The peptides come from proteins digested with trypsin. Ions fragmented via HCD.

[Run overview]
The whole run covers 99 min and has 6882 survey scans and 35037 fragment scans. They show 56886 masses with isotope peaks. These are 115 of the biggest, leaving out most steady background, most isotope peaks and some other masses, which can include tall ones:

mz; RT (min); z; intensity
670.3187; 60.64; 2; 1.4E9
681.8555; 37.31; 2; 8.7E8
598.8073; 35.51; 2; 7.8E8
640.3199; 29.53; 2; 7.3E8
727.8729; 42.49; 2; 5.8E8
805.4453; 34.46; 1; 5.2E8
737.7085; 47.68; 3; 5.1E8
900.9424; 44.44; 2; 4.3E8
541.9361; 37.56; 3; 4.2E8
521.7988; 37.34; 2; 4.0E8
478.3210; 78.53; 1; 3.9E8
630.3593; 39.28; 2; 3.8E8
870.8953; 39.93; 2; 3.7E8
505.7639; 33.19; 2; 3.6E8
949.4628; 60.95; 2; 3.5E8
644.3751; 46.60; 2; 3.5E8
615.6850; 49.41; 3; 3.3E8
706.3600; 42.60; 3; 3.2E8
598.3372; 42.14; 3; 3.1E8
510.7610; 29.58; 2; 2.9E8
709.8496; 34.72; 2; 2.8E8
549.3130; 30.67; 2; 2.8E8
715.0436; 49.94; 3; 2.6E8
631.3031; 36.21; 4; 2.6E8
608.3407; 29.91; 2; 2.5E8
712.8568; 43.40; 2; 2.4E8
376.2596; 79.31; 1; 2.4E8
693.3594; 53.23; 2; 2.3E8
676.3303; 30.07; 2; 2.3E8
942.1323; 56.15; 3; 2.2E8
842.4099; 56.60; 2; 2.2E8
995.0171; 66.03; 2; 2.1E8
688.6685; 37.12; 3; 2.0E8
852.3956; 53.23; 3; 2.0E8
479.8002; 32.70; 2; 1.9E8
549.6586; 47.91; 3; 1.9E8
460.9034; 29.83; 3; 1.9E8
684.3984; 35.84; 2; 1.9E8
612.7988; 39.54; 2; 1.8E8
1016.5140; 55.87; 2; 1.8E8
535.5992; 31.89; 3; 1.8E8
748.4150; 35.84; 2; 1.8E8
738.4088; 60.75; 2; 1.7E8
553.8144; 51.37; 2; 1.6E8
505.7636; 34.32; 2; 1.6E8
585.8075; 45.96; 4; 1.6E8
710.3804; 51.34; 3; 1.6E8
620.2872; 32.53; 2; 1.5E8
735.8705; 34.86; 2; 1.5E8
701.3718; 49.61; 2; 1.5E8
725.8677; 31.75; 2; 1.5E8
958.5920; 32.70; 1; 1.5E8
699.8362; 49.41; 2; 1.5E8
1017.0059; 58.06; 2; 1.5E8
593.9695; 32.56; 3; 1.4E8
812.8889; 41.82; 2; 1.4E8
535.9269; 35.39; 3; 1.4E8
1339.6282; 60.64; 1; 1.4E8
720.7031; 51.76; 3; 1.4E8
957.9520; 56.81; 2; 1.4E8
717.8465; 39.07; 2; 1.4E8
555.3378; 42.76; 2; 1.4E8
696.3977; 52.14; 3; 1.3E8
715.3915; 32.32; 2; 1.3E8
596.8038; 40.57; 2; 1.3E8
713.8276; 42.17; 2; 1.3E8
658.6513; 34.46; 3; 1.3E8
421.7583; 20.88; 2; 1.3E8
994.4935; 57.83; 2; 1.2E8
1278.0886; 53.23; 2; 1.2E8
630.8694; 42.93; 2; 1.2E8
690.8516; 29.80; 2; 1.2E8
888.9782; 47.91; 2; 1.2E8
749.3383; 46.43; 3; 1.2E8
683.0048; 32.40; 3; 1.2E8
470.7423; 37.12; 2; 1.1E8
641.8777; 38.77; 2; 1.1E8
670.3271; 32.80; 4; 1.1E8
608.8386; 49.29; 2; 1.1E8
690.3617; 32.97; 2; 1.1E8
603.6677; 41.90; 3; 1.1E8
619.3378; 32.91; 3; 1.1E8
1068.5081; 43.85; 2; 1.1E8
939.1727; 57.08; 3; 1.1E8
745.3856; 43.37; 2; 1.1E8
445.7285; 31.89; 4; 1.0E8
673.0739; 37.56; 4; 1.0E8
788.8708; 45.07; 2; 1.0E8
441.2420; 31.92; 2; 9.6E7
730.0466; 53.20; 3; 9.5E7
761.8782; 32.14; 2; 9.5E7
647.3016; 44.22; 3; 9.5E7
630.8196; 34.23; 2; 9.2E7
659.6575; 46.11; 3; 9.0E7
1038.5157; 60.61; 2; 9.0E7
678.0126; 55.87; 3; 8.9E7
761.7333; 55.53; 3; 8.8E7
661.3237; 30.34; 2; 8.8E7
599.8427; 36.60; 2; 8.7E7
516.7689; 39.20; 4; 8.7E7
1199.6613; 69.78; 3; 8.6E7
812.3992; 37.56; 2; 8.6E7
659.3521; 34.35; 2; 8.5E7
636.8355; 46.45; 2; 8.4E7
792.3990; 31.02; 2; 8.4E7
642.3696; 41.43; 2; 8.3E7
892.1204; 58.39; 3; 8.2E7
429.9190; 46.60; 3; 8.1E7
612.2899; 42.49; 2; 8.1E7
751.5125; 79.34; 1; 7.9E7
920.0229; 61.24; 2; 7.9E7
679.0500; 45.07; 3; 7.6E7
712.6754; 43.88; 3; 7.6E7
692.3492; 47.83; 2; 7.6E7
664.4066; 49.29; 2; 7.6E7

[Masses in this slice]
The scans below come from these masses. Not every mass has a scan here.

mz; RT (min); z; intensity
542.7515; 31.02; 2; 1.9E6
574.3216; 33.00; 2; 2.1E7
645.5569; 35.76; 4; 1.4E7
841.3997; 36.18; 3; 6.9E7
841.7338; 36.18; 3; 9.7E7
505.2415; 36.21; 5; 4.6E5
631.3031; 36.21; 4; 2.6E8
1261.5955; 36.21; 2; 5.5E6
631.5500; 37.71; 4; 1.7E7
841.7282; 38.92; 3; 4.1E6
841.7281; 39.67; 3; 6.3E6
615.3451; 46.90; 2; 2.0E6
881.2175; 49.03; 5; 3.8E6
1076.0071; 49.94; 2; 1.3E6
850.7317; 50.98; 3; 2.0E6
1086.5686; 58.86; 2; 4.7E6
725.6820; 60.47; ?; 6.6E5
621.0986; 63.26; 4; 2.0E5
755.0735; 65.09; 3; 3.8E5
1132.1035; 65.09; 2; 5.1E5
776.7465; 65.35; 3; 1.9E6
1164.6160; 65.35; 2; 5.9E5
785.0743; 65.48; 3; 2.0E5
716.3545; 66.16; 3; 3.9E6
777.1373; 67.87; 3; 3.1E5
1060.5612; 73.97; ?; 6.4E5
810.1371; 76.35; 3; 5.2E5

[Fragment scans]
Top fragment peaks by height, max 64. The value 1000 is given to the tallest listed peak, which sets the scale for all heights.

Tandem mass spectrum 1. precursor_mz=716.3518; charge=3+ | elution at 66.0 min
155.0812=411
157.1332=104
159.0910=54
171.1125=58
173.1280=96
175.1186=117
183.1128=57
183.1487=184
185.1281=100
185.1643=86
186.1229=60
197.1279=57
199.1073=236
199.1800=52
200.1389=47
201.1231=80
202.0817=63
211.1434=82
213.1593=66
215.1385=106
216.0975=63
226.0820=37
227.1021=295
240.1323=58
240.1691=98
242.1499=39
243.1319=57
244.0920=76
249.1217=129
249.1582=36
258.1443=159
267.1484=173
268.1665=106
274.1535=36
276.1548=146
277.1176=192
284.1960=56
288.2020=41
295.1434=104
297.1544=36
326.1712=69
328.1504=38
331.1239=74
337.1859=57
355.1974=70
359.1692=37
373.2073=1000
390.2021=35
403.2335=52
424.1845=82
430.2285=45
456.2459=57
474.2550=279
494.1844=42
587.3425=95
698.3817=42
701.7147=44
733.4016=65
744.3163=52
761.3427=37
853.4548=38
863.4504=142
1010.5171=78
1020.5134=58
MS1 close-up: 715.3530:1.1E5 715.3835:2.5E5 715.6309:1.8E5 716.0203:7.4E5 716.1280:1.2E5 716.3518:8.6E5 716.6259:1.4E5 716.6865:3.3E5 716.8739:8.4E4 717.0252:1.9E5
Top hit: GSQISSNNFGKFYEITPEK picked at isotope +1 (40%) / GSQISSN[+0.9840]NFGKFYEITPEK (10%) / GSQISSNN[+0.9840]FGKFYEITPEK (10%)
Ions assigned for the leading candidate: y2 at 276.15, y3 at 373.21, y4 at 474.26, y5 at 587.34, y2-H2O at 258.14, y3-H2O at 355.20, y4-H2O at 456.25, y6-H2O at 698.38, int TPE at 328.15

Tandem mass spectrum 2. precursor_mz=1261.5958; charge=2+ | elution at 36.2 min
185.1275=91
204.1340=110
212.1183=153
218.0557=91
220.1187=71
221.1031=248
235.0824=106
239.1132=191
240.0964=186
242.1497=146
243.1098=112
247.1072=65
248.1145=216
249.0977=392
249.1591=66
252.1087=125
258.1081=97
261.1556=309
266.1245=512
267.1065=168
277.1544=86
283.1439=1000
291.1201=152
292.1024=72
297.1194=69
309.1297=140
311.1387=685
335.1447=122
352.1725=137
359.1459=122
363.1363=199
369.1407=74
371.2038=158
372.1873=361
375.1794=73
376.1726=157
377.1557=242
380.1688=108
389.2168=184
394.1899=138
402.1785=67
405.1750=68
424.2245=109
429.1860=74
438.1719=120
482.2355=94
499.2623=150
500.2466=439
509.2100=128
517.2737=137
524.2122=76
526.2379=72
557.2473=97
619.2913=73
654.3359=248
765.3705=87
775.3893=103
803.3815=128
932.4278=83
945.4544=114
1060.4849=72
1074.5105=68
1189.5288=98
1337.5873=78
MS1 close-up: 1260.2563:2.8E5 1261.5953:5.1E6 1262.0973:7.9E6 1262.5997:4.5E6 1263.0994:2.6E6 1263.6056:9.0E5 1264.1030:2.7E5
Top hit: FYLAGNHEQEFLQYQHQQGGK (99%)
Ions assigned: y2 at 204.13, y3 at 261.16, y4 at 389.22, y5 at 517.27, y6 at 654.34, y8 at 945.45, b2 at 311.14, b3 at 424.22, b7 at 803.38, b8 at 932.43, b9 at 1060.48, b10 at 1189.53, y4-H2O at 371.20, y4-NH3 at 372.19, y5-NH3 at 500.25, y7-NH3 at 765.37, a2 at 283.14, a7 at 775.39, int LAG at 242.15, int AGN at 243.11, int GNH at 309.13, int AGNH at 380.17, int QEF at 405.18, int YQH at 429.19, int GNHE at 438.17, int NHEQ at 509.21, int HEQE at 524.21, int QYQH at 557.25

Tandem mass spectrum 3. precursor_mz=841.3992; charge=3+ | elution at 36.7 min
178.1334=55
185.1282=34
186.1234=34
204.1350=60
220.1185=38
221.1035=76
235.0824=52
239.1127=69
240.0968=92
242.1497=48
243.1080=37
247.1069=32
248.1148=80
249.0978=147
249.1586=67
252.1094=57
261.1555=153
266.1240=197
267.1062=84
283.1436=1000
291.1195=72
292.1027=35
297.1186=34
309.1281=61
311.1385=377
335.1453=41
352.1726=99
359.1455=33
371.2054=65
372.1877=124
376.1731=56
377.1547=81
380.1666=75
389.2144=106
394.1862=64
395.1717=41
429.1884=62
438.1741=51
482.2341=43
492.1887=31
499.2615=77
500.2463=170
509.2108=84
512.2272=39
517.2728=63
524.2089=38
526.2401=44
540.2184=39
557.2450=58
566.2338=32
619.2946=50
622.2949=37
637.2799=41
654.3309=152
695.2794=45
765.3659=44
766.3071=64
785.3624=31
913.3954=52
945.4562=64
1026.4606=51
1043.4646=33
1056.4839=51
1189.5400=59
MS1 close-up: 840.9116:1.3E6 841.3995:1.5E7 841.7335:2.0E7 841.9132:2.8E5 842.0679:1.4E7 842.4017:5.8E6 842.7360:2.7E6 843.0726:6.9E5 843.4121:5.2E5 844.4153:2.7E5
The same neutral mass as scan 2, at another charge. Recurring here: scan 2's b2, y2, y3, y4, y5, y6 and y8.
Top hit: FYLAGNHEQEFLQYQHQQGGK (90%)
Ions assigned: y2 at 204.14, y3 at 261.16, y4 at 389.21, y5 at 517.27, y6 at 654.33, y8 at 945.46, b2 at 311.14, y2-H2O at 186.12, y4-H2O at 371.21, y4-NH3 at 372.19, y5-NH3 at 500.25, y7-NH3 at 765.37, y9-NH3 at 1056.48, b9-NH3 at 1043.46, a2 at 283.14, int LA at 185.13, int HE-CO at 239.11, int LQ at 242.15, int AGN at 243.11, int HE-H2O at 249.10, int NH at 252.11, int QH at 266.12, int HE at 267.11, int GNH at 309.13, int AGNH at 380.17, int QHQ at 394.19, int YQH at 429.19, int GNHE at 438.17, int NHEQ at 509.21, int HEQE at 524.21, int QYQH at 557.25

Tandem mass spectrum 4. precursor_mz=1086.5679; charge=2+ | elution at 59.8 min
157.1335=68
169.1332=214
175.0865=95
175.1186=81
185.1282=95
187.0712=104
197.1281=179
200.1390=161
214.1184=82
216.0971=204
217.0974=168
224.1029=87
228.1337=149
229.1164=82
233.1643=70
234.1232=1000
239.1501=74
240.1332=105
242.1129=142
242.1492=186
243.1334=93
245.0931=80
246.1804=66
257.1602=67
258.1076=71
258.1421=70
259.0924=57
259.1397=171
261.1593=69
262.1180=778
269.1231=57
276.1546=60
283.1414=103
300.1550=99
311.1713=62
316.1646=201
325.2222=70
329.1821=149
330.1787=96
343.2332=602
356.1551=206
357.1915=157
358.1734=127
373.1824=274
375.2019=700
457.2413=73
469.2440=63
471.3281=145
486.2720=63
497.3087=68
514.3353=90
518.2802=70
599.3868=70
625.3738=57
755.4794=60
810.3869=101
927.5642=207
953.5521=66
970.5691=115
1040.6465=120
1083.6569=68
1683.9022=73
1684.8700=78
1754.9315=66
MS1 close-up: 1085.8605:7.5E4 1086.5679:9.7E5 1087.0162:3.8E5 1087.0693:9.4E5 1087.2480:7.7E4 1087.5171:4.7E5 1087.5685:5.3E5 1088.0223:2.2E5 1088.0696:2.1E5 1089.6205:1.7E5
Top hit: NFLAGEEDNVISQIQK[+43.0058]PVK (35%)
Ions assigned: y2 at 246.18, y3 at 343.23, y4 at 514.34, y6 at 755.48, y8 at 970.57, y9 at 1083.66, b2 at 262.12, b3 at 375.20, y3-H2O at 325.22, y4-NH3 at 497.31, y5-NH3 at 625.37, y8-NH3 at 953.55, b2-NH3 at 245.09, b3-H2O at 357.19, b3-NH3 at 358.17, a2 at 234.12, int LA-CO at 157.13, int PV-CO at 169.13, int LA at 185.13, int GE at 187.07, int PV at 197.13, int NV at 214.12, int SQ at 216.10, int FL-CO at 233.16, int QI at 242.15, int AGE at 258.11, int EE at 259.09, int FL at 261.16, int ISQ-H2O at 311.17, int ISQ at 329.18, int SQIQ at 457.24

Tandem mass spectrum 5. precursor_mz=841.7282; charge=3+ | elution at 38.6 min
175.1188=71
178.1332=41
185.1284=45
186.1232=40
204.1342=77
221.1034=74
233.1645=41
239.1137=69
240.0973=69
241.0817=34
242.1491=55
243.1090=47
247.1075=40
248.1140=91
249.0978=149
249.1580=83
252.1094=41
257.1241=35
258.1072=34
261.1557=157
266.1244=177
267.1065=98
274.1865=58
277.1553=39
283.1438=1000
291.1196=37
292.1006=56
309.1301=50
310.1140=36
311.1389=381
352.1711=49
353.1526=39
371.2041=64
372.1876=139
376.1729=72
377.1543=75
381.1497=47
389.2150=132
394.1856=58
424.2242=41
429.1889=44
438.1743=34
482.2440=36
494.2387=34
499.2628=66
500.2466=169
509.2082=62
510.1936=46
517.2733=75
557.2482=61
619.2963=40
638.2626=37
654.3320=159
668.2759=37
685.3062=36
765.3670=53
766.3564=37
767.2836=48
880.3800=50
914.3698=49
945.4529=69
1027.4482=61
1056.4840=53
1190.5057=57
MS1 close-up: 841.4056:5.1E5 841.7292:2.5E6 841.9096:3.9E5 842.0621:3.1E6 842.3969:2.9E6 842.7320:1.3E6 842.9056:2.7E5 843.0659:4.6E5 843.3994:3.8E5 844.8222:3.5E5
Compared with scan 2, this peptide measures about 0.99 Da heavier. Shared peaks include scan 2's b2, b3, y2, y3, y4, y5, y6 and y8. Moved by the same mass: that scan's b10 to 1190.51.
Top hit: FYLAGN[+0.9840]HEQEFLQYQHQQGGK (50%) / FYLAGNHEQ[+0.9840]EFLQYQHQQGGK (30%)
Ions assigned for the leading candidate: y2 at 204.13, y3 at 261.16, y4 at 389.22, y5 at 517.27, y6 at 654.33, y8 at 945.45, b2 at 311.14, b3 at 424.22, b10 at 1190.51, y2-H2O at 186.12, y4-H2O at 371.20, y4-NH3 at 372.19, y5-NH3 at 500.25, y7-NH3 at 765.37, y9-NH3 at 1056.48, a2 at 283.14, int LA at 185.13, int HE-CO at 239.11, int EQ-H2O at 240.10, int LQ at 242.15, int QGG at 243.11, int HE-H2O at 249.10, int YL-CO at 249.16, int QQ at 257.12, int EQ at 258.11, int QH at 266.12, int HE at 267.11, int YL at 277.16, int GN[+0.9840]H at 310.11, int AGN[+0.9840]H at 381.15, int QHQ at 394.19, int YQH at 429.19, int N[+0.9840]HEQ at 510.19, int QYQH at 557.25

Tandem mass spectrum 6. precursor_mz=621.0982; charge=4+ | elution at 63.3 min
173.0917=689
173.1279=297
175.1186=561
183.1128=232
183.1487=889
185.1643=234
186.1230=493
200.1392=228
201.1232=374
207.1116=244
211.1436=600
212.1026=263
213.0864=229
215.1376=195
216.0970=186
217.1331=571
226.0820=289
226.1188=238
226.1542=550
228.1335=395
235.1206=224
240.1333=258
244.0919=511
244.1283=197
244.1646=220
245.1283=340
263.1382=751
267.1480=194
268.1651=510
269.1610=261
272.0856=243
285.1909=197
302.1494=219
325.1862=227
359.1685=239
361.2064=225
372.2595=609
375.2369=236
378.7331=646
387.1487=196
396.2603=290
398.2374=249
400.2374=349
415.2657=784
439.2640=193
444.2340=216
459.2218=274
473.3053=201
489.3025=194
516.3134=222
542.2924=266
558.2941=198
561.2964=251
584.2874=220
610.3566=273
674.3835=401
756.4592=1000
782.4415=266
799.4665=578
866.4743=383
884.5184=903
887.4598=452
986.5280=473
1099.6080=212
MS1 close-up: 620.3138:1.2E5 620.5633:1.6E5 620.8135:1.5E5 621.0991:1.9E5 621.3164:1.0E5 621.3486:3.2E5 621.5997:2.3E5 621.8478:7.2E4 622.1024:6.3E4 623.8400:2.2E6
Top hit: TAAGKPFVDVLNEAGVLPGIK[+43.0058]VDK (35%)
Ions assigned: y3 at 361.21, y7 at 799.47, y7^2 at 400.24, b2 at 173.09, b3 at 244.13, b9 at 887.46, b9^2 at 444.23, b10 at 986.53, b11 at 1099.61, y7-NH3 at 782.44, b3-H2O at 226.12

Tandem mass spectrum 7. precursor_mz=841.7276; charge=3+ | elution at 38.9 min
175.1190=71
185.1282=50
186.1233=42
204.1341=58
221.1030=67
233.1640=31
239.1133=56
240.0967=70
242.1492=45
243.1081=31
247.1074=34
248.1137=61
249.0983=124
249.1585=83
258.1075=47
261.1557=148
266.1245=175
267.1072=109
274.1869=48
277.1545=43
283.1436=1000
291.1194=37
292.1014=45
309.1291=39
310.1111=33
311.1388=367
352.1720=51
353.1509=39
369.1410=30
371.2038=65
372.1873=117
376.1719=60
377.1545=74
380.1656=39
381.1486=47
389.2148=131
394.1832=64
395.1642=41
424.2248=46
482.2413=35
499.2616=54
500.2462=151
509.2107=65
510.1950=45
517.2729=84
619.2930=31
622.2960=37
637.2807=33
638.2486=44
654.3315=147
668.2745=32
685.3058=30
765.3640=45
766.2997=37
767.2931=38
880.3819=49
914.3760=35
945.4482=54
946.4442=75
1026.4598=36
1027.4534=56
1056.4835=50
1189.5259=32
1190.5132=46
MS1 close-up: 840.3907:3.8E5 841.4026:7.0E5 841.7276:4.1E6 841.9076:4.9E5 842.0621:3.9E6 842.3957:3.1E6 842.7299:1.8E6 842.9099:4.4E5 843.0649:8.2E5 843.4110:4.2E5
Top hit: FYLAGN[+0.9840]HEQEFLQYQHQQGGK (40%) / FYLAGNHEQ[+0.9840]EFLQYQHQQGGK (25%) / FYLAGNHEQEFLQ[+0.9840]YQHQQGGK (10%) / FYLAGNHEQEFLQYQ[+0.9840]HQQGGK (5%)
Ions assigned for the leading candidate: y2 at 204.13, y3 at 261.16, y4 at 389.21, y5 at 517.27, y6 at 654.33, y8 at 945.45, b2 at 311.14, b3 at 424.22, b10 at 1190.51, y2-H2O at 186.12, y4-H2O at 371.20, y4-NH3 at 372.19, y5-NH3 at 500.25, y7-NH3 at 765.36, y9-NH3 at 1056.48, a2 at 283.14, int LA at 185.13, int HE-CO at 239.11, int EQ-H2O at 240.10, int LQ at 242.15, int QGG at 243.11, int HE-H2O at 249.10, int YL-CO at 249.16, int EQ at 258.11, int QH at 266.12, int HE at 267.11, int YL at 277.15, int HEQ-H2O at 377.15, int AGN[+0.9840]H at 381.15, int QHQ at 394.18, int HEQ at 395.16, int N[+0.9840]HEQ at 510.20

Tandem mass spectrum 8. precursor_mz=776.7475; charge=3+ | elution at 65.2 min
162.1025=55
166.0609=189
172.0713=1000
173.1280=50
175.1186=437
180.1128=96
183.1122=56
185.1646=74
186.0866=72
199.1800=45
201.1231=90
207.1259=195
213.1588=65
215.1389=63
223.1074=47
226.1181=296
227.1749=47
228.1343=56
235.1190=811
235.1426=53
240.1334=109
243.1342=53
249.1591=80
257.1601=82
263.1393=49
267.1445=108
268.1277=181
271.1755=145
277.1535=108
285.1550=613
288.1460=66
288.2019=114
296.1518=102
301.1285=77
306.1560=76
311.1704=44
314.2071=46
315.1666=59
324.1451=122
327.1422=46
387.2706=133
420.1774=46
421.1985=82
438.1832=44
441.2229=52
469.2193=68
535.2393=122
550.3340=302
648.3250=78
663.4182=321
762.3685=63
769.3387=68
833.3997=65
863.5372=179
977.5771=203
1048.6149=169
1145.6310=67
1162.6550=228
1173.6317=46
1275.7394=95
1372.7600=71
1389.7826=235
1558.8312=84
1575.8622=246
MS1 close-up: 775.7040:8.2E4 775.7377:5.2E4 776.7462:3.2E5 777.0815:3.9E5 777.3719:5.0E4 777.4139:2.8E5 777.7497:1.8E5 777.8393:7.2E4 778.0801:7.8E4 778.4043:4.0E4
Top hit: NGIYAPHWNINANSLLYVIR (99%)
Ions assigned: y1 at 175.12, y2 at 288.20, y3 at 387.27, y4 at 550.33, y5 at 663.42, y7 at 863.54, y8 at 977.58, y9 at 1048.61, y10 at 1162.66, y11 at 1275.74, y12 at 1389.78, y13 at 1575.86, b2 at 172.07, b3 at 285.16, y2-NH3 at 271.18, y10-NH3 at 1145.63, y12-NH3 at 1372.76, y13-NH3 at 1558.83, b3-H2O at 267.14, b3-NH3 at 268.13, a3 at 257.16, int SL-CO at 173.13, int SL-H2O at 183.11, int VI-CO at 185.16, int NA at 186.09, int LL-CO at 199.18, int SL at 201.12, int PH-CO at 207.13, int VI at 213.16, int LL at 227.17, int NI at 228.13, int PH at 235.12, int YV-CO at 235.14, int IY-CO at 249.16, int YV at 263.14, int IY at 277.15, int HW-CO at 296.15, int WN at 301.13, int APH at 306.16, int SLL at 314.21, int NSL at 315.17, int HW at 324.15, int PHW at 421.20, int YAPH at 469.22, int PHWN at 535.24, int PHWNI at 648.33, int PHWNIN at 762.37

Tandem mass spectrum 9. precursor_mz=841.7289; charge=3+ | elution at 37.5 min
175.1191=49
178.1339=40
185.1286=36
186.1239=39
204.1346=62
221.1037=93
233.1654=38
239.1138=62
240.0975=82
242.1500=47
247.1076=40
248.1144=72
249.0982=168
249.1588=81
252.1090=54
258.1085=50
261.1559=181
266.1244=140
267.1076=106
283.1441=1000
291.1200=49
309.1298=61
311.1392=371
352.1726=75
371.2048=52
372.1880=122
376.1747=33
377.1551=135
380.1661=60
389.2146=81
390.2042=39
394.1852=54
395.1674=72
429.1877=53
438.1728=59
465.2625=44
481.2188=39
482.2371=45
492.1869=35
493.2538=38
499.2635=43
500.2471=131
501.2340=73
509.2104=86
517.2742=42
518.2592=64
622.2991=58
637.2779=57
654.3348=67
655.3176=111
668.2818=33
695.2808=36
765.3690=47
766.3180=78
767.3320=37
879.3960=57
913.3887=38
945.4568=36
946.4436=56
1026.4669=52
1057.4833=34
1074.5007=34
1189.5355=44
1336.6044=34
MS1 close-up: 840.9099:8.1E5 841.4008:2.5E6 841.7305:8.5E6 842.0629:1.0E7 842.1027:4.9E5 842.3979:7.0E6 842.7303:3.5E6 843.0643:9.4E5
Compared with scan 2, the neutral mass is about 0.99 Da heavier. Recurring here: scan 2's b2, b10, y2, y3, y4, y5 and y6. Shifted by that mass: that scan's y8 to 946.44.
Top hit: FYLAGNHEQEFLQYQ[+0.9840]HQQGGK (65%) / FYLAGNHEQEFLQ[+0.9840]YQHQQGGK (15%) / FYLAGNHEQEFLQYQHQ[+0.9840]QGGK (10%)
Ions assigned for the leading candidate: y2 at 204.13, y3 at 261.16, y4 at 389.21, y5 at 517.27, y6 at 654.33, y8 at 946.44, y9 at 1074.50, b2 at 311.14, b10 at 1189.54, b11 at 1336.60, y2-H2O at 186.12, y4-H2O at 371.20, y4-NH3 at 372.19, y5-NH3 at 500.25, y9-NH3 at 1057.48, a2 at 283.14, int LA at 185.13, int HE-CO at 239.11, int EQ-H2O at 240.10, int LQ at 242.15, int HE-H2O at 249.10, int NH at 252.11, int EQ at 258.11, int HQ at 266.12, int HE at 267.11, int GNH at 309.13, int HEQ-H2O at 377.16, int AGNH at 380.17, int EFL at 390.20, int HQQ at 394.19, int HEQ at 395.17, int GNHE at 438.17, int NHEQ at 509.21, int QEFL at 518.26

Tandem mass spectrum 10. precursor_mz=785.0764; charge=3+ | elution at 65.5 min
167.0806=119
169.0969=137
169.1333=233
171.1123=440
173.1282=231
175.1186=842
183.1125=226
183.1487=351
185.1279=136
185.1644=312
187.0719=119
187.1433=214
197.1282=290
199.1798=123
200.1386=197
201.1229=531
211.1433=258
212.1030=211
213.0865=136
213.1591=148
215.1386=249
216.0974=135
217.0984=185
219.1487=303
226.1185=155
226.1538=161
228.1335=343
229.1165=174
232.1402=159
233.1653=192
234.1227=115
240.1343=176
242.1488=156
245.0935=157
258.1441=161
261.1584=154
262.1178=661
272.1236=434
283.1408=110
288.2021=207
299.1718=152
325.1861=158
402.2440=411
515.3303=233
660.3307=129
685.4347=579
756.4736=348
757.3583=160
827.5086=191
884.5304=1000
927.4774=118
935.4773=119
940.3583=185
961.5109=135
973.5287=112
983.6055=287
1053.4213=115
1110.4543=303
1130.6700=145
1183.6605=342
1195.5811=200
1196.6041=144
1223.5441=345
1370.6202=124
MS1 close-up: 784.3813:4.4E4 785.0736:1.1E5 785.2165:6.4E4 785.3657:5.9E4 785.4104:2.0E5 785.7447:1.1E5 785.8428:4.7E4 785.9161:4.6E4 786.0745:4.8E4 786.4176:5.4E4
Top hit: VALGC[+57.0215]GHDNEGLFVGAAGLLGLGR (75%) / VAIGC[+57.0215]GHDNEGLFVGAAGLLGLGR (20%)
Ions assigned for the leading candidate: y1 at 175.12, y2 at 232.14, y4 at 402.24, y5 at 515.33, y7 at 685.43, y8 at 756.47, y9 at 827.51, y10 at 884.53, y11 at 983.61, y12 at 1130.67, b2 at 171.11, b11 at 1110.45, b12 at 1223.54, b13 at 1370.62, int VGA at 228.13, int ALG at 242.15, int VGAA at 299.17

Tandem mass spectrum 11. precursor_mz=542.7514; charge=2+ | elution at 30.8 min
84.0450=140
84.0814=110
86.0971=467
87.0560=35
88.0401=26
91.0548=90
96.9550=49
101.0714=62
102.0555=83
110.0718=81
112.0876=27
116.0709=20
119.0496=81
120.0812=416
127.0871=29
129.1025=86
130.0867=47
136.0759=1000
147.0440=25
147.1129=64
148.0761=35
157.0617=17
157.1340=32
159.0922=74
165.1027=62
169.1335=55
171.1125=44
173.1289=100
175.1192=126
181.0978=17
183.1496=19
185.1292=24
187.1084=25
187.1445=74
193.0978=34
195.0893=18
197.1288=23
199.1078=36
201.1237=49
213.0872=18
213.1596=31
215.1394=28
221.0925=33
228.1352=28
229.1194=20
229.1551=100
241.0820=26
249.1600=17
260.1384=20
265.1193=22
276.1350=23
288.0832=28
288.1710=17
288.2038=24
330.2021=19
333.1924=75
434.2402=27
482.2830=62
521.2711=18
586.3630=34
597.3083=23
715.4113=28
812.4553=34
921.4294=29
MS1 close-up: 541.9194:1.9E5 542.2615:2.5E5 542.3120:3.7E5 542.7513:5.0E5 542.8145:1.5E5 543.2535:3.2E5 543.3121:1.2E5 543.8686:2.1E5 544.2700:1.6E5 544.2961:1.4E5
Top hit: YGDDLSTWK (50%) / YGDDISTWK (50%)
Ions assigned for the leading candidate: y1 at 147.11, y2 at 333.19, y3 at 434.24, y4 at 521.27, y8 at 921.43, b2 at 221.09, y1-H2O at 129.10, y1-NH3 at 130.09, a2 at 193.10, int LS-CO at 173.13, int LS at 201.12, int DL at 229.12, int GDD at 288.08, Imm-K-NH3 at 84.08, Imm-L/I at 86.10, Imm-D at 88.04, Imm-Y at 136.08, Imm-W at 159.09

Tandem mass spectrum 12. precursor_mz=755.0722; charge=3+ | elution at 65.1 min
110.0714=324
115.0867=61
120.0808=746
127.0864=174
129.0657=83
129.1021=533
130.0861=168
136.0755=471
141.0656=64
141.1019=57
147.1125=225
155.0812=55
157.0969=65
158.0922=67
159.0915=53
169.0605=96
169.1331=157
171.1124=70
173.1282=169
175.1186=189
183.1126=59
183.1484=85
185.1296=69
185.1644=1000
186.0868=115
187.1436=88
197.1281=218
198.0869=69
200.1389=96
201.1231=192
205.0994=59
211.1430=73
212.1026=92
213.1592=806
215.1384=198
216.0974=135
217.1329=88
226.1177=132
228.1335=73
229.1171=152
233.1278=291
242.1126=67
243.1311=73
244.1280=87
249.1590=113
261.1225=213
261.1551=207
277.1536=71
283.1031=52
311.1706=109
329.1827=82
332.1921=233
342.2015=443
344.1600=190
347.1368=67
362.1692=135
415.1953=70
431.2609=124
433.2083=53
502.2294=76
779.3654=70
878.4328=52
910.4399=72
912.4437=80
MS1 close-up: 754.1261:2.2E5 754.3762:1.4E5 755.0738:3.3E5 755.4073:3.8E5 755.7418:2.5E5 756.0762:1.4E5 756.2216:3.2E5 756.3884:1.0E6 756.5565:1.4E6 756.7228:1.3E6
Top hit: LVEIPYTASLGQTMNTLVANK (90%)
Ions assigned: y1 at 147.11, y2 at 261.16, y3 at 332.19, y4 at 431.26, b2 at 213.16, b3 at 342.20, y1-H2O at 129.10, y1-NH3 at 130.09, y2-NH3 at 244.13, a2 at 185.16, int NTL-H2O at 311.17, int NTL at 329.18, int PYT-H2O at 344.16, int TMN at 347.14, int PYT at 362.17, int PYTA at 433.21, Imm-Y at 136.08

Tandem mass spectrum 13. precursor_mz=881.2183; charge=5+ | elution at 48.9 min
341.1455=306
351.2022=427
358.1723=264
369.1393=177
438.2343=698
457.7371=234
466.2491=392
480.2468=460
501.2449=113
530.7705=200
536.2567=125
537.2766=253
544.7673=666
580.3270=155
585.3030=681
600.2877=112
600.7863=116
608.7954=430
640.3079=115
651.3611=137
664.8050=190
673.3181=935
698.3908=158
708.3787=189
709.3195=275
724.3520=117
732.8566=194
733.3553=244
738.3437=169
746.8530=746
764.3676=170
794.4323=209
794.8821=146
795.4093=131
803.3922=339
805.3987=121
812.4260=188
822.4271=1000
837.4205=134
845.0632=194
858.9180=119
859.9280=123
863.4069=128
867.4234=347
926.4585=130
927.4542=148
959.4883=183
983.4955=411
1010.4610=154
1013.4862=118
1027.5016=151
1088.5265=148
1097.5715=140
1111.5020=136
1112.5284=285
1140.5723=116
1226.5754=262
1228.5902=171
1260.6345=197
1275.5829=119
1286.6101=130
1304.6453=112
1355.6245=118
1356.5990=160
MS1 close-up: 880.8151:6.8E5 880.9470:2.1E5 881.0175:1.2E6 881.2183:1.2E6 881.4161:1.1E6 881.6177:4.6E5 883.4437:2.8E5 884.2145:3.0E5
Top hit: RFYLAGNHEQEFLQYQHQQGGKQEQENEGNNIFSGFK picked at isotope +2 (95%)
Ions assigned: y3 at 351.20, y4 at 438.23, y5 at 585.30, y6 at 698.39, y7 at 812.43, y9 at 983.50, y10 at 1112.53, y11 at 1226.58, y12 at 1355.62, b4 at 580.33, b5 at 651.36, b6 at 708.38, b7 at 822.43, b8 at 959.49, b8^2 at 480.25, b9 at 1088.53, b9^2 at 544.77, b10^2 at 608.80, b11^2 at 673.32, b12^2 at 746.85, b13^2 at 803.39, b14^2 at 867.42, y7-NH3 at 795.41, y20-NH3^2 at 1111.50, b7-NH3 at 805.40, b9-NH3^2 at 536.26, b10-NH3^2 at 600.29, b11-NH3^2 at 664.81, b12-NH3^2 at 738.34, b13-NH3^2 at 794.88, b14-NH3^2 at 858.92, a7 at 794.43, b10-NH3^2+i at 600.79

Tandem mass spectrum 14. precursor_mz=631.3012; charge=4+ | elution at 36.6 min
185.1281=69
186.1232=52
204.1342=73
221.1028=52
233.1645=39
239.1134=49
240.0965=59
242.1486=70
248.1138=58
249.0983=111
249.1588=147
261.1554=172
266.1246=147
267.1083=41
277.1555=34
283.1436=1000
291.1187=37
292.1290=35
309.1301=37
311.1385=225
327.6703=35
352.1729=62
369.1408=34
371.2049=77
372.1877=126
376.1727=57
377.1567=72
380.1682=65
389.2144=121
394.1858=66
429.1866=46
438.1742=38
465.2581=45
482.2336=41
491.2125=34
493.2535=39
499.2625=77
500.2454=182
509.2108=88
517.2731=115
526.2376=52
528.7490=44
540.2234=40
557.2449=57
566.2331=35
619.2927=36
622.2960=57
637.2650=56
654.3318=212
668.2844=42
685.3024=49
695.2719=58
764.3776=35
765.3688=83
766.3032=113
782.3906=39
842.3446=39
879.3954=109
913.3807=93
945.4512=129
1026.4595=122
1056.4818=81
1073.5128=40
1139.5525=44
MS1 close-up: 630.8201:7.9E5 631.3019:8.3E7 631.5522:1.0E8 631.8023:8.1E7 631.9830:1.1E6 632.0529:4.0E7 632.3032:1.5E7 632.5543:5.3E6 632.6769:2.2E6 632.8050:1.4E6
Same neutral mass as scan 3, at another charge and at about the same time. Shared peaks include scan 3's b2, y2, y3, y4, y5, y6 and y8.
Top hit: FYLAGNHEQEFLQYQHQQGGK (90%)
Ions assigned: y2 at 204.13, y3 at 261.16, y4 at 389.21, y5 at 517.27, y6 at 654.33, y6^2 at 327.67, y7 at 782.39, y8 at 945.45, y9 at 1073.51, b2 at 311.14, y2-H2O at 186.12, y4-H2O at 371.20, y4-NH3 at 372.19, y5-NH3 at 500.25, y7-NH3 at 765.37, y9-NH3 at 1056.48, y9-NH3^2 at 528.75, a2 at 283.14, int LA at 185.13, int HE-CO at 239.11, int LQ at 242.15, int HE-H2O at 249.10, int YL-CO at 249.16, int QH at 266.12, int HE at 267.11, int YL at 277.16, int QY at 292.13, int GNH at 309.13, int AGNH at 380.17, int QHQ at 394.19, int YQH at 429.19, int GNHE at 438.17, int NHEQ at 509.21, int QYQH at 557.24

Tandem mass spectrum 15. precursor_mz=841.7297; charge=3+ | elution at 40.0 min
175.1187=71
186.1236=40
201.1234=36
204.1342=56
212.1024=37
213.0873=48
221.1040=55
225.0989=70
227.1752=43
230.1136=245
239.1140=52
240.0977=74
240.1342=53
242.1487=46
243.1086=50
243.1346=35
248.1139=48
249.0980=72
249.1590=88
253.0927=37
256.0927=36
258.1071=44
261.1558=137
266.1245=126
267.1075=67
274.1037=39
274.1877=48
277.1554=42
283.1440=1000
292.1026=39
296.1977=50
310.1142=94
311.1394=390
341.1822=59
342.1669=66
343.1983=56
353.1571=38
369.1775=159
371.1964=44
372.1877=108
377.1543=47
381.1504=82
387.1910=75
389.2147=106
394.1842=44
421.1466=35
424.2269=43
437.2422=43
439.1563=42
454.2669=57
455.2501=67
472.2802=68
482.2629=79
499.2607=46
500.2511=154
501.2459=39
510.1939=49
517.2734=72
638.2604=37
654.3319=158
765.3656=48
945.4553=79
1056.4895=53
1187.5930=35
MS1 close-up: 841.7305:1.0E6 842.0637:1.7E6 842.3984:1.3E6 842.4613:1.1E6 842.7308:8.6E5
Top hit: FYLAGNHEQEFLQ[+0.9840]YQHQQGGK (35%) / FYLAGN[+0.9840]HEQEFLQYQHQQGGK (25%) / FYLAGNHEQ[+0.9840]EFLQYQHQQGGK (15%) / FYLAGNHEQEFLQYQHQQGGK picked at isotope +1 (10%)
Ions assigned for the leading candidate: y2 at 204.13, y3 at 261.16, y4 at 389.21, y5 at 517.27, y6 at 654.33, y8 at 945.46, b2 at 311.14, b3 at 424.23, y2-H2O at 186.12, y4-NH3 at 372.19, y5-NH3 at 500.25, y7-NH3 at 765.37, a2 at 283.14, int EQ-CO at 230.11, int HE-CO at 239.11, int EQ-H2O at 240.10, int LAG at 242.15, int AGN at 243.11, int LQ[+0.9840] at 243.13, int HE-H2O at 249.10, int YL-CO at 249.16, int EQ at 258.11, int QH at 266.12, int HE at 267.11, int YL at 277.16, int NHE at 381.15, int QHQ at 394.18

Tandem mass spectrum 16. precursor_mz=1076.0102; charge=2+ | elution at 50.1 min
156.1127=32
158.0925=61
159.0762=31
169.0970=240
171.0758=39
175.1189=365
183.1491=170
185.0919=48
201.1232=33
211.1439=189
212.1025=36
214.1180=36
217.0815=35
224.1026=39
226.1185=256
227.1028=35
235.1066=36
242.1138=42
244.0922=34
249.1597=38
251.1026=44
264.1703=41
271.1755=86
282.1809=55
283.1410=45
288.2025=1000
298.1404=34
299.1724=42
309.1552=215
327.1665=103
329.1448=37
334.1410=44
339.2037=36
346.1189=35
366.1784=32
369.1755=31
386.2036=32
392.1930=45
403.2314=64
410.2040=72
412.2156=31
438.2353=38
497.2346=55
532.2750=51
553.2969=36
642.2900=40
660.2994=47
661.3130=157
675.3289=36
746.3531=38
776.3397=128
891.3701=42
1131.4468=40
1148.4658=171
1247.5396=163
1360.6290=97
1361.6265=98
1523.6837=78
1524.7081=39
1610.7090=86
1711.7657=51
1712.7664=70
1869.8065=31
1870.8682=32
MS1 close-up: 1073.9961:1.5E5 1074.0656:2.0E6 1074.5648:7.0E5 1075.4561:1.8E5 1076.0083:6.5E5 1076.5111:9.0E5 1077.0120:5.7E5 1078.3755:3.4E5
Top hit: unidentified

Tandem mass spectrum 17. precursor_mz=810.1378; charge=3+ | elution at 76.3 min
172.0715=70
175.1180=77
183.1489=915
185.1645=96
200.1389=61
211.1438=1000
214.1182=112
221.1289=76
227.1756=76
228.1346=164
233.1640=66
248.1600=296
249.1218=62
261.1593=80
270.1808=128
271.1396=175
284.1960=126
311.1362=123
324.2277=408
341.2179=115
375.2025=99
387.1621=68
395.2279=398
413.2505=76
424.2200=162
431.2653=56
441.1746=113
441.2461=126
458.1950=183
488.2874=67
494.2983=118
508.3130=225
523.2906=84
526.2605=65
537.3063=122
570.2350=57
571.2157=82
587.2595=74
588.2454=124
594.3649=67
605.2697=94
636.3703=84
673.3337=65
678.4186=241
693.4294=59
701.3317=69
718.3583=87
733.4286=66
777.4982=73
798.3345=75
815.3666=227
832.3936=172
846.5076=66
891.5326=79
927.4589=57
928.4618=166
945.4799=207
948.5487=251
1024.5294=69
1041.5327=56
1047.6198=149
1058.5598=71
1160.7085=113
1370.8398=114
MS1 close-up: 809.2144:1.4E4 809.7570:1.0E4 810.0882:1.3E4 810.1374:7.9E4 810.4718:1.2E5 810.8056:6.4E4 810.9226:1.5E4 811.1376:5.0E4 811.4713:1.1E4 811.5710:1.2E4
Top hit: TGNNAFINLIPLLVGNVGLIFTK (75%) / TGNNAFLNLIPLLVGNVGLIFTK (25%)
Ions assigned for the leading candidate: y2 at 248.16, y3 at 395.23, y4 at 508.31, y6 at 678.42, y7 at 777.50, y8 at 891.53, y9 at 948.55, y10 at 1047.62, y11 at 1160.71, y13 at 1370.84, b4 at 387.16, b5 at 458.20, b6 at 605.27, b7 at 718.36, b8 at 832.39, b9 at 945.48, b10 at 1058.56, b5-NH3 at 441.17, b6-H2O at 587.26, b6-NH3 at 588.25, b7-NH3 at 701.33, b8-NH3 at 815.37, b9-H2O at 927.46, b9-NH3 at 928.46, b10-NH3 at 1041.53, int LVG at 270.18, int VGN at 271.14, int GLI at 284.20, int LIP at 324.23, int INL at 341.22, int FIN at 375.20, int GLIF at 431.27, int FINL at 488.29, int PLLVGN at 594.36

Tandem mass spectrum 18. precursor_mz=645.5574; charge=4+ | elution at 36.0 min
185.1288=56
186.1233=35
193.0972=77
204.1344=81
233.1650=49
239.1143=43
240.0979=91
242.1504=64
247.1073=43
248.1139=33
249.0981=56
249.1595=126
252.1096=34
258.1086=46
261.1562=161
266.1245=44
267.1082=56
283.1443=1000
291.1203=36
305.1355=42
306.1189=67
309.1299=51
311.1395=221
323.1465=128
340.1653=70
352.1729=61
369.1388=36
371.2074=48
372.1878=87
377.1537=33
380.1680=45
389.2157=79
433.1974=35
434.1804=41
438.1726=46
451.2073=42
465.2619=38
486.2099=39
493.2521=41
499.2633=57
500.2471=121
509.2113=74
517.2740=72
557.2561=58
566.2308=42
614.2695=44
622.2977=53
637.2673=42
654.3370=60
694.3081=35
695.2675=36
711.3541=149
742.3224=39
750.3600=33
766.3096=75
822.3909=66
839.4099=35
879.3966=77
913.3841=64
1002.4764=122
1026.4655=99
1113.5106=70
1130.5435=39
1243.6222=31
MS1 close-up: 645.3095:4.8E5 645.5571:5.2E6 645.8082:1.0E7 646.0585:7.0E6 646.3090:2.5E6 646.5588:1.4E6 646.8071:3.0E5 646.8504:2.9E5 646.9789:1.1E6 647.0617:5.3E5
Relative to scan 2, this peptide measures about 57.02 Da heavier. The peaks in common include scan 2's b2, y2, y3, y4 and y5. Moved by the same mass: that scan's y6 to 711.35, y8 to 1002.48.
Top hit: FYLAGNHEQEFLQYQH[+57.0215]QQGGK (75%)
Ions assigned: y2 at 204.13, y3 at 261.16, y4 at 389.22, y5 at 517.27, y6 at 711.35, y7 at 839.41, y8 at 1002.48, y9 at 1130.54, y10 at 1243.62, b2 at 311.14, y2-H2O at 186.12, y4-H2O at 371.21, y4-NH3 at 372.19, y5-NH3 at 500.25, y7-NH3 at 822.39, y9-NH3 at 1113.51, y9-NH3^2 at 557.26, a2 at 283.14, int LA at 185.13, int HE-CO at 239.11, int EQ-H2O at 240.10, int LQ at 242.15, int HE-H2O at 249.10, int NH at 252.11, int EQ at 258.11, int HE at 267.11, int GNH at 309.13, int QH[+57.0215] at 323.15, int AGNH at 380.17, int GNHE at 438.17, int QH[+57.0215]Q at 451.21, int YQH[+57.0215] at 486.21, int NHEQ at 509.21, int QYQH[+57.0215] at 614.27

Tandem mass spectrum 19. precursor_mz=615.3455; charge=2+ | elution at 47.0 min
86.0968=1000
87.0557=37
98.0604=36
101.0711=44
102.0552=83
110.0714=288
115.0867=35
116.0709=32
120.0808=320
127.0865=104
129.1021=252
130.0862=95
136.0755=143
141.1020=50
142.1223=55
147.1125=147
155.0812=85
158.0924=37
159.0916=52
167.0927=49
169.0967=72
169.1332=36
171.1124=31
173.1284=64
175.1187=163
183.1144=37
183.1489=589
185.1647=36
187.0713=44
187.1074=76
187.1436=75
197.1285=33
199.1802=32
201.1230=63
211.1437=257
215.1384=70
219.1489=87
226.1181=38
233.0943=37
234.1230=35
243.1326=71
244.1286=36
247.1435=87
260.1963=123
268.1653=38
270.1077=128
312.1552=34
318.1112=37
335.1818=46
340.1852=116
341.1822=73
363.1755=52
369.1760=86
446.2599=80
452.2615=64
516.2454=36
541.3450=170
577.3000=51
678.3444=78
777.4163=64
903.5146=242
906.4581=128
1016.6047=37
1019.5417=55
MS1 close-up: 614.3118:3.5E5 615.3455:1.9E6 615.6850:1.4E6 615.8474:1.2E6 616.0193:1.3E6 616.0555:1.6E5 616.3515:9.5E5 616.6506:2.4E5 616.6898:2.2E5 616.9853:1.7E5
Top hit: LPIEVTMGELK (99%)
Ions assigned: y1 at 147.11, y2 at 260.20, y4 at 446.26, y5 at 577.30, y6 at 678.34, y7 at 777.42, y8 at 906.46, y9 at 1019.54, b2 at 211.14, y1-H2O at 129.10, y1-NH3 at 130.09, a2 at 183.15, int MGE at 318.11, int PIE at 340.19, Imm-L/I at 86.10, Imm-E at 102.06

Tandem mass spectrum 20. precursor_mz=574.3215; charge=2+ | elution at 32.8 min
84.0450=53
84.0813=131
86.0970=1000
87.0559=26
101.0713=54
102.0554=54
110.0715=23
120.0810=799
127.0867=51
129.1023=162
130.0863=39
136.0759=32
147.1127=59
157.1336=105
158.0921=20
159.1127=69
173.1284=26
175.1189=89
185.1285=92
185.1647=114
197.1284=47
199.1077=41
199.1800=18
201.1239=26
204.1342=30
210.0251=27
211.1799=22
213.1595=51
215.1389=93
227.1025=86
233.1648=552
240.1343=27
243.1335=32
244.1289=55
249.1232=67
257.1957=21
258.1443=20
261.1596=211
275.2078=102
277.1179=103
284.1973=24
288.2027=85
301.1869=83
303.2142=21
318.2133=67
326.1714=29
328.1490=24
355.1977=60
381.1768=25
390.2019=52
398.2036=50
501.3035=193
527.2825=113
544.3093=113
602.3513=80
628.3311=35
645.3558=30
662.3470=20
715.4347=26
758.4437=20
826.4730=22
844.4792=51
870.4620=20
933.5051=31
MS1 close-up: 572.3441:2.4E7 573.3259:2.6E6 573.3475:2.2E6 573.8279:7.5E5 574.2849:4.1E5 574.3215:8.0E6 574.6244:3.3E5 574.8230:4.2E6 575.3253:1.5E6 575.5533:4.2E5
Top hit: TLASSLKADNK (25%)
Ions assigned: y1 at 147.11, y2 at 261.16, y9 at 933.51, b2 at 215.14, y1-H2O at 129.10, y1-NH3 at 130.09, y2-NH3 at 244.13, b2-H2O at 197.13, b4-H2O at 355.20, b9-NH3 at 870.46, Imm-K-NH3 at 84.08, Imm-L/I at 86.10, Imm-N at 87.06

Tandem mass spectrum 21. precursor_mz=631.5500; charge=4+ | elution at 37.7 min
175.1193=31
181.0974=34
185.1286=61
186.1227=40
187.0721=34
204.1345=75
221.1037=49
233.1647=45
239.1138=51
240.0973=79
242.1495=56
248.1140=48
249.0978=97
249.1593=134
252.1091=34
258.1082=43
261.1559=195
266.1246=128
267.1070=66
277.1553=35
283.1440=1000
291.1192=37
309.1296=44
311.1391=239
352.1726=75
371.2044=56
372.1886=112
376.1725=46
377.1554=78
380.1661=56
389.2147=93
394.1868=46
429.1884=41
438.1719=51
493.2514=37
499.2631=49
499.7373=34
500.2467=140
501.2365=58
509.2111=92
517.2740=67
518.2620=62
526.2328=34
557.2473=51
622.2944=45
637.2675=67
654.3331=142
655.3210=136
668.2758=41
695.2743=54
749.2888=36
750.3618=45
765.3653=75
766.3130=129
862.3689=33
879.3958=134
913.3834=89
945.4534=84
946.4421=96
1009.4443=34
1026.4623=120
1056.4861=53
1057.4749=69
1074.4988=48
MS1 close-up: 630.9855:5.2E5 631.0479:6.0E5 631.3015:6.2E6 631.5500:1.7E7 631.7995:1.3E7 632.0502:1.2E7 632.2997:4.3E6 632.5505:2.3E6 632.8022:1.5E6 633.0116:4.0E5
Compared with scan 2, this peptide measures about 0.99 Da heavier. Shared peaks include that scan's b2, y2, y3, y4, y5 and y6. Moved by the same mass: scan 2's y8 to 946.44.
Top hit: FYLAGNHEQEFLQYQ[+0.9840]HQQGGK (65%) / FYLAGNHEQEFLQ[+0.9840]YQHQQGGK (15%)
Ions assigned for the leading candidate: y2 at 204.13, y3 at 261.16, y4 at 389.21, y5 at 517.27, y6 at 654.33, y8 at 946.44, y9 at 1074.50, b2 at 311.14, y2-H2O at 186.12, y4-H2O at 371.20, y4-NH3 at 372.19, y5-NH3 at 500.25, y9-NH3 at 1057.47, a2 at 283.14, int LA at 185.13, int HE-CO at 239.11, int EQ-H2O at 240.10, int LQ at 242.15, int HE-H2O at 249.10, int YL-CO at 249.16, int NH at 252.11, int EQ at 258.11, int HQ at 266.12, int HE at 267.11, int YL at 277.16, int GNH at 309.13, int AGNH at 380.17, int HQQ at 394.19, int GNHE at 438.17, int NHEQ at 509.21, int QEFL at 518.26

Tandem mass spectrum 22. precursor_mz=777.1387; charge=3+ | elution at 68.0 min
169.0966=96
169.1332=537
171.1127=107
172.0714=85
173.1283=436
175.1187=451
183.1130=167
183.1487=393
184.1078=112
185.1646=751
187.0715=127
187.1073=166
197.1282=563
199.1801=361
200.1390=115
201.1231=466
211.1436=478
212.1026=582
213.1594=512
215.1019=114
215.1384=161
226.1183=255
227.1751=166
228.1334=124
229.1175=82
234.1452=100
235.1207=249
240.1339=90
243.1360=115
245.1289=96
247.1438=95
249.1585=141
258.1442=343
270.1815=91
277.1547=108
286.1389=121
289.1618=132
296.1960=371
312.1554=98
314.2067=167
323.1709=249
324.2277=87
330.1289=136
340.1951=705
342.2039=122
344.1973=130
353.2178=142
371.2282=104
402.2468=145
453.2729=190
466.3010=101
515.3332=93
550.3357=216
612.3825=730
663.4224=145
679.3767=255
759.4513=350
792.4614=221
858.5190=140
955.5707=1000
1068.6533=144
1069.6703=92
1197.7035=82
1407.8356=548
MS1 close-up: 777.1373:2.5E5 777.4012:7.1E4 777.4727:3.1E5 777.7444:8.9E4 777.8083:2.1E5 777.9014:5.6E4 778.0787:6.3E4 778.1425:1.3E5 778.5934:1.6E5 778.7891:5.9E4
Top hit: LVTVGLPNKPLELPVFPLIGGR (99%)
Ions assigned: y1 at 175.12, y3 at 289.16, y4 at 402.25, y5 at 515.33, y6 at 612.38, y7 at 759.45, y8 at 858.52, y9 at 955.57, y10 at 1068.65, y11 at 1197.70, y13 at 1407.84, b2 at 213.16, b3 at 314.21, b3-H2O at 296.20, b9-NH3^2 at 453.27, a2 at 185.16, int IGG at 228.13, int TVG-H2O at 240.13, int TVG at 258.14, int VGL at 270.18, int PLI at 324.23, int PNK at 340.20, int PVF at 344.20, int TVGL at 371.23, int PNKPL at 550.34, int PNKPLE at 679.38

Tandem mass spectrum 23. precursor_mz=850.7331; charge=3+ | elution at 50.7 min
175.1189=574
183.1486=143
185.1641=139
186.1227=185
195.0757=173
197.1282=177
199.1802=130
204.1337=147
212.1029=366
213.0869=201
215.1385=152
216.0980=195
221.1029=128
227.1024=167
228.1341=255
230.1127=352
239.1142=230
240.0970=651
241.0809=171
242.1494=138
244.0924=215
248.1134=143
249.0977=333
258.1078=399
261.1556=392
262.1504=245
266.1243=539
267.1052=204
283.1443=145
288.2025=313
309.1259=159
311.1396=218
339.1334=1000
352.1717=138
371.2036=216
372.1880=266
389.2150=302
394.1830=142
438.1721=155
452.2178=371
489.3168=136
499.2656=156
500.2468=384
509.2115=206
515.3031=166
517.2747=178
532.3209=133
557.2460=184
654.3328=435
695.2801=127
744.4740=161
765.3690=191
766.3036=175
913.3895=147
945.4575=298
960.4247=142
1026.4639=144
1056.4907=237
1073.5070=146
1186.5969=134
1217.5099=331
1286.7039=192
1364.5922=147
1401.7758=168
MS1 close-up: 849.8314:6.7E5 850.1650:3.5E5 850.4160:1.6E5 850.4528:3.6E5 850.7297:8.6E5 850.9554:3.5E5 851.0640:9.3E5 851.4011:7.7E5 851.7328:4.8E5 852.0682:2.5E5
Relative to scan 2, this peptide measures about 28.00 Da heavier. Recurring here: that scan's y2, y3, y4, y5, y6 and y8. Moved by the same mass: scan 2's b2 to 339.13, b3 to 452.22, b8 to 960.42, b10 to 1217.51.
Top hit: [+27.9949]-FYLAGNHEQEFLQYQHQQGGK (85%)
Ions assigned: y2 at 204.13, y3 at 261.16, y4 at 389.22, y5 at 517.27, y6 at 654.33, y8 at 945.46, y9 at 1073.51, y10 at 1186.60, b2 at 339.13, b3 at 452.22, b8 at 960.42, b10 at 1217.51, b11 at 1364.59, y2-H2O at 186.12, y4-H2O at 371.20, y4-NH3 at 372.19, y5-NH3 at 500.25, y7-NH3 at 765.37, y9-NH3 at 1056.49, a2 at 311.14, int LAG at 242.15, int QHQ at 394.18, int GNHE at 438.17, int NHEQ at 509.21, int QYQH at 557.25

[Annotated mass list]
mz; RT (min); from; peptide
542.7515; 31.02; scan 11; YGDDLSTWK (I or L uncertain)
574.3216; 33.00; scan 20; TLASSLKADNK (only a guess)
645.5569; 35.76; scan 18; FYLAGNHEQEFLQYQH[+57.0215]QQGGK (uncertain)
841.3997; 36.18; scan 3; FYLAGNHEQEFLQYQHQQGGK
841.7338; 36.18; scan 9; FYLAGNHEQEFLQYQ[+0.9840]HQQGGK (site uncertain)
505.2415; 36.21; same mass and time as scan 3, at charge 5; FYLAGNHEQEFLQYQHQQGGK
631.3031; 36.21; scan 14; FYLAGNHEQEFLQYQHQQGGK
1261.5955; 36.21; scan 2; FYLAGNHEQEFLQYQHQQGGK
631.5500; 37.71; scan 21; FYLAGNHEQEFLQYQ[+0.9840]HQQGGK (uncertain)
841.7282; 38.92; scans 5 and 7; FYLAGN[+0.9840]HEQEFLQYQHQQGGK (uncertain)
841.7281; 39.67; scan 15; FYLAGNHEQEFLQ[+0.9840]YQHQQGGK (modification uncertain)
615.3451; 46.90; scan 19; LPIEVTMGELK
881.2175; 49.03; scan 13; RFYLAGNHEQEFLQYQHQQGGKQEQENEGNNIFSGFK picked at isotope +2
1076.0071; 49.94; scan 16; unlabelled
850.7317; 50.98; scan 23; [+27.9949]-FYLAGNHEQEFLQYQHQQGGK
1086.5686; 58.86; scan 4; NFLAGEEDNVISQIQK[+43.0058]PVK (only a guess)
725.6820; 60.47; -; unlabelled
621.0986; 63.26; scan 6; TAAGKPFVDVLNEAGVLPGIK[+43.0058]VDK (only a guess)
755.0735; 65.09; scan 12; LVEIPYTASLGQTMNTLVANK
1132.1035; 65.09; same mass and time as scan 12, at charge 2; LVEIPYTASLGQTMNTLVANK
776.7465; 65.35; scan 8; NGIYAPHWNINANSLLYVIR
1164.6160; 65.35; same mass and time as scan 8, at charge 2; NGIYAPHWNINANSLLYVIR
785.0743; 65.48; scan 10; VALGC[+57.0215]GHDNEGLFVGAAGLLGLGR (I or L uncertain)
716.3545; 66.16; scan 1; GSQISSNNFGKFYEITPEK picked at isotope +1 (only a guess)
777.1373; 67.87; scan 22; LVTVGLPNKPLELPVFPLIGGR
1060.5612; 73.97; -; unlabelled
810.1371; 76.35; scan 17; TGNNAFINLIPLLVGNVGLIFTK (I or L uncertain)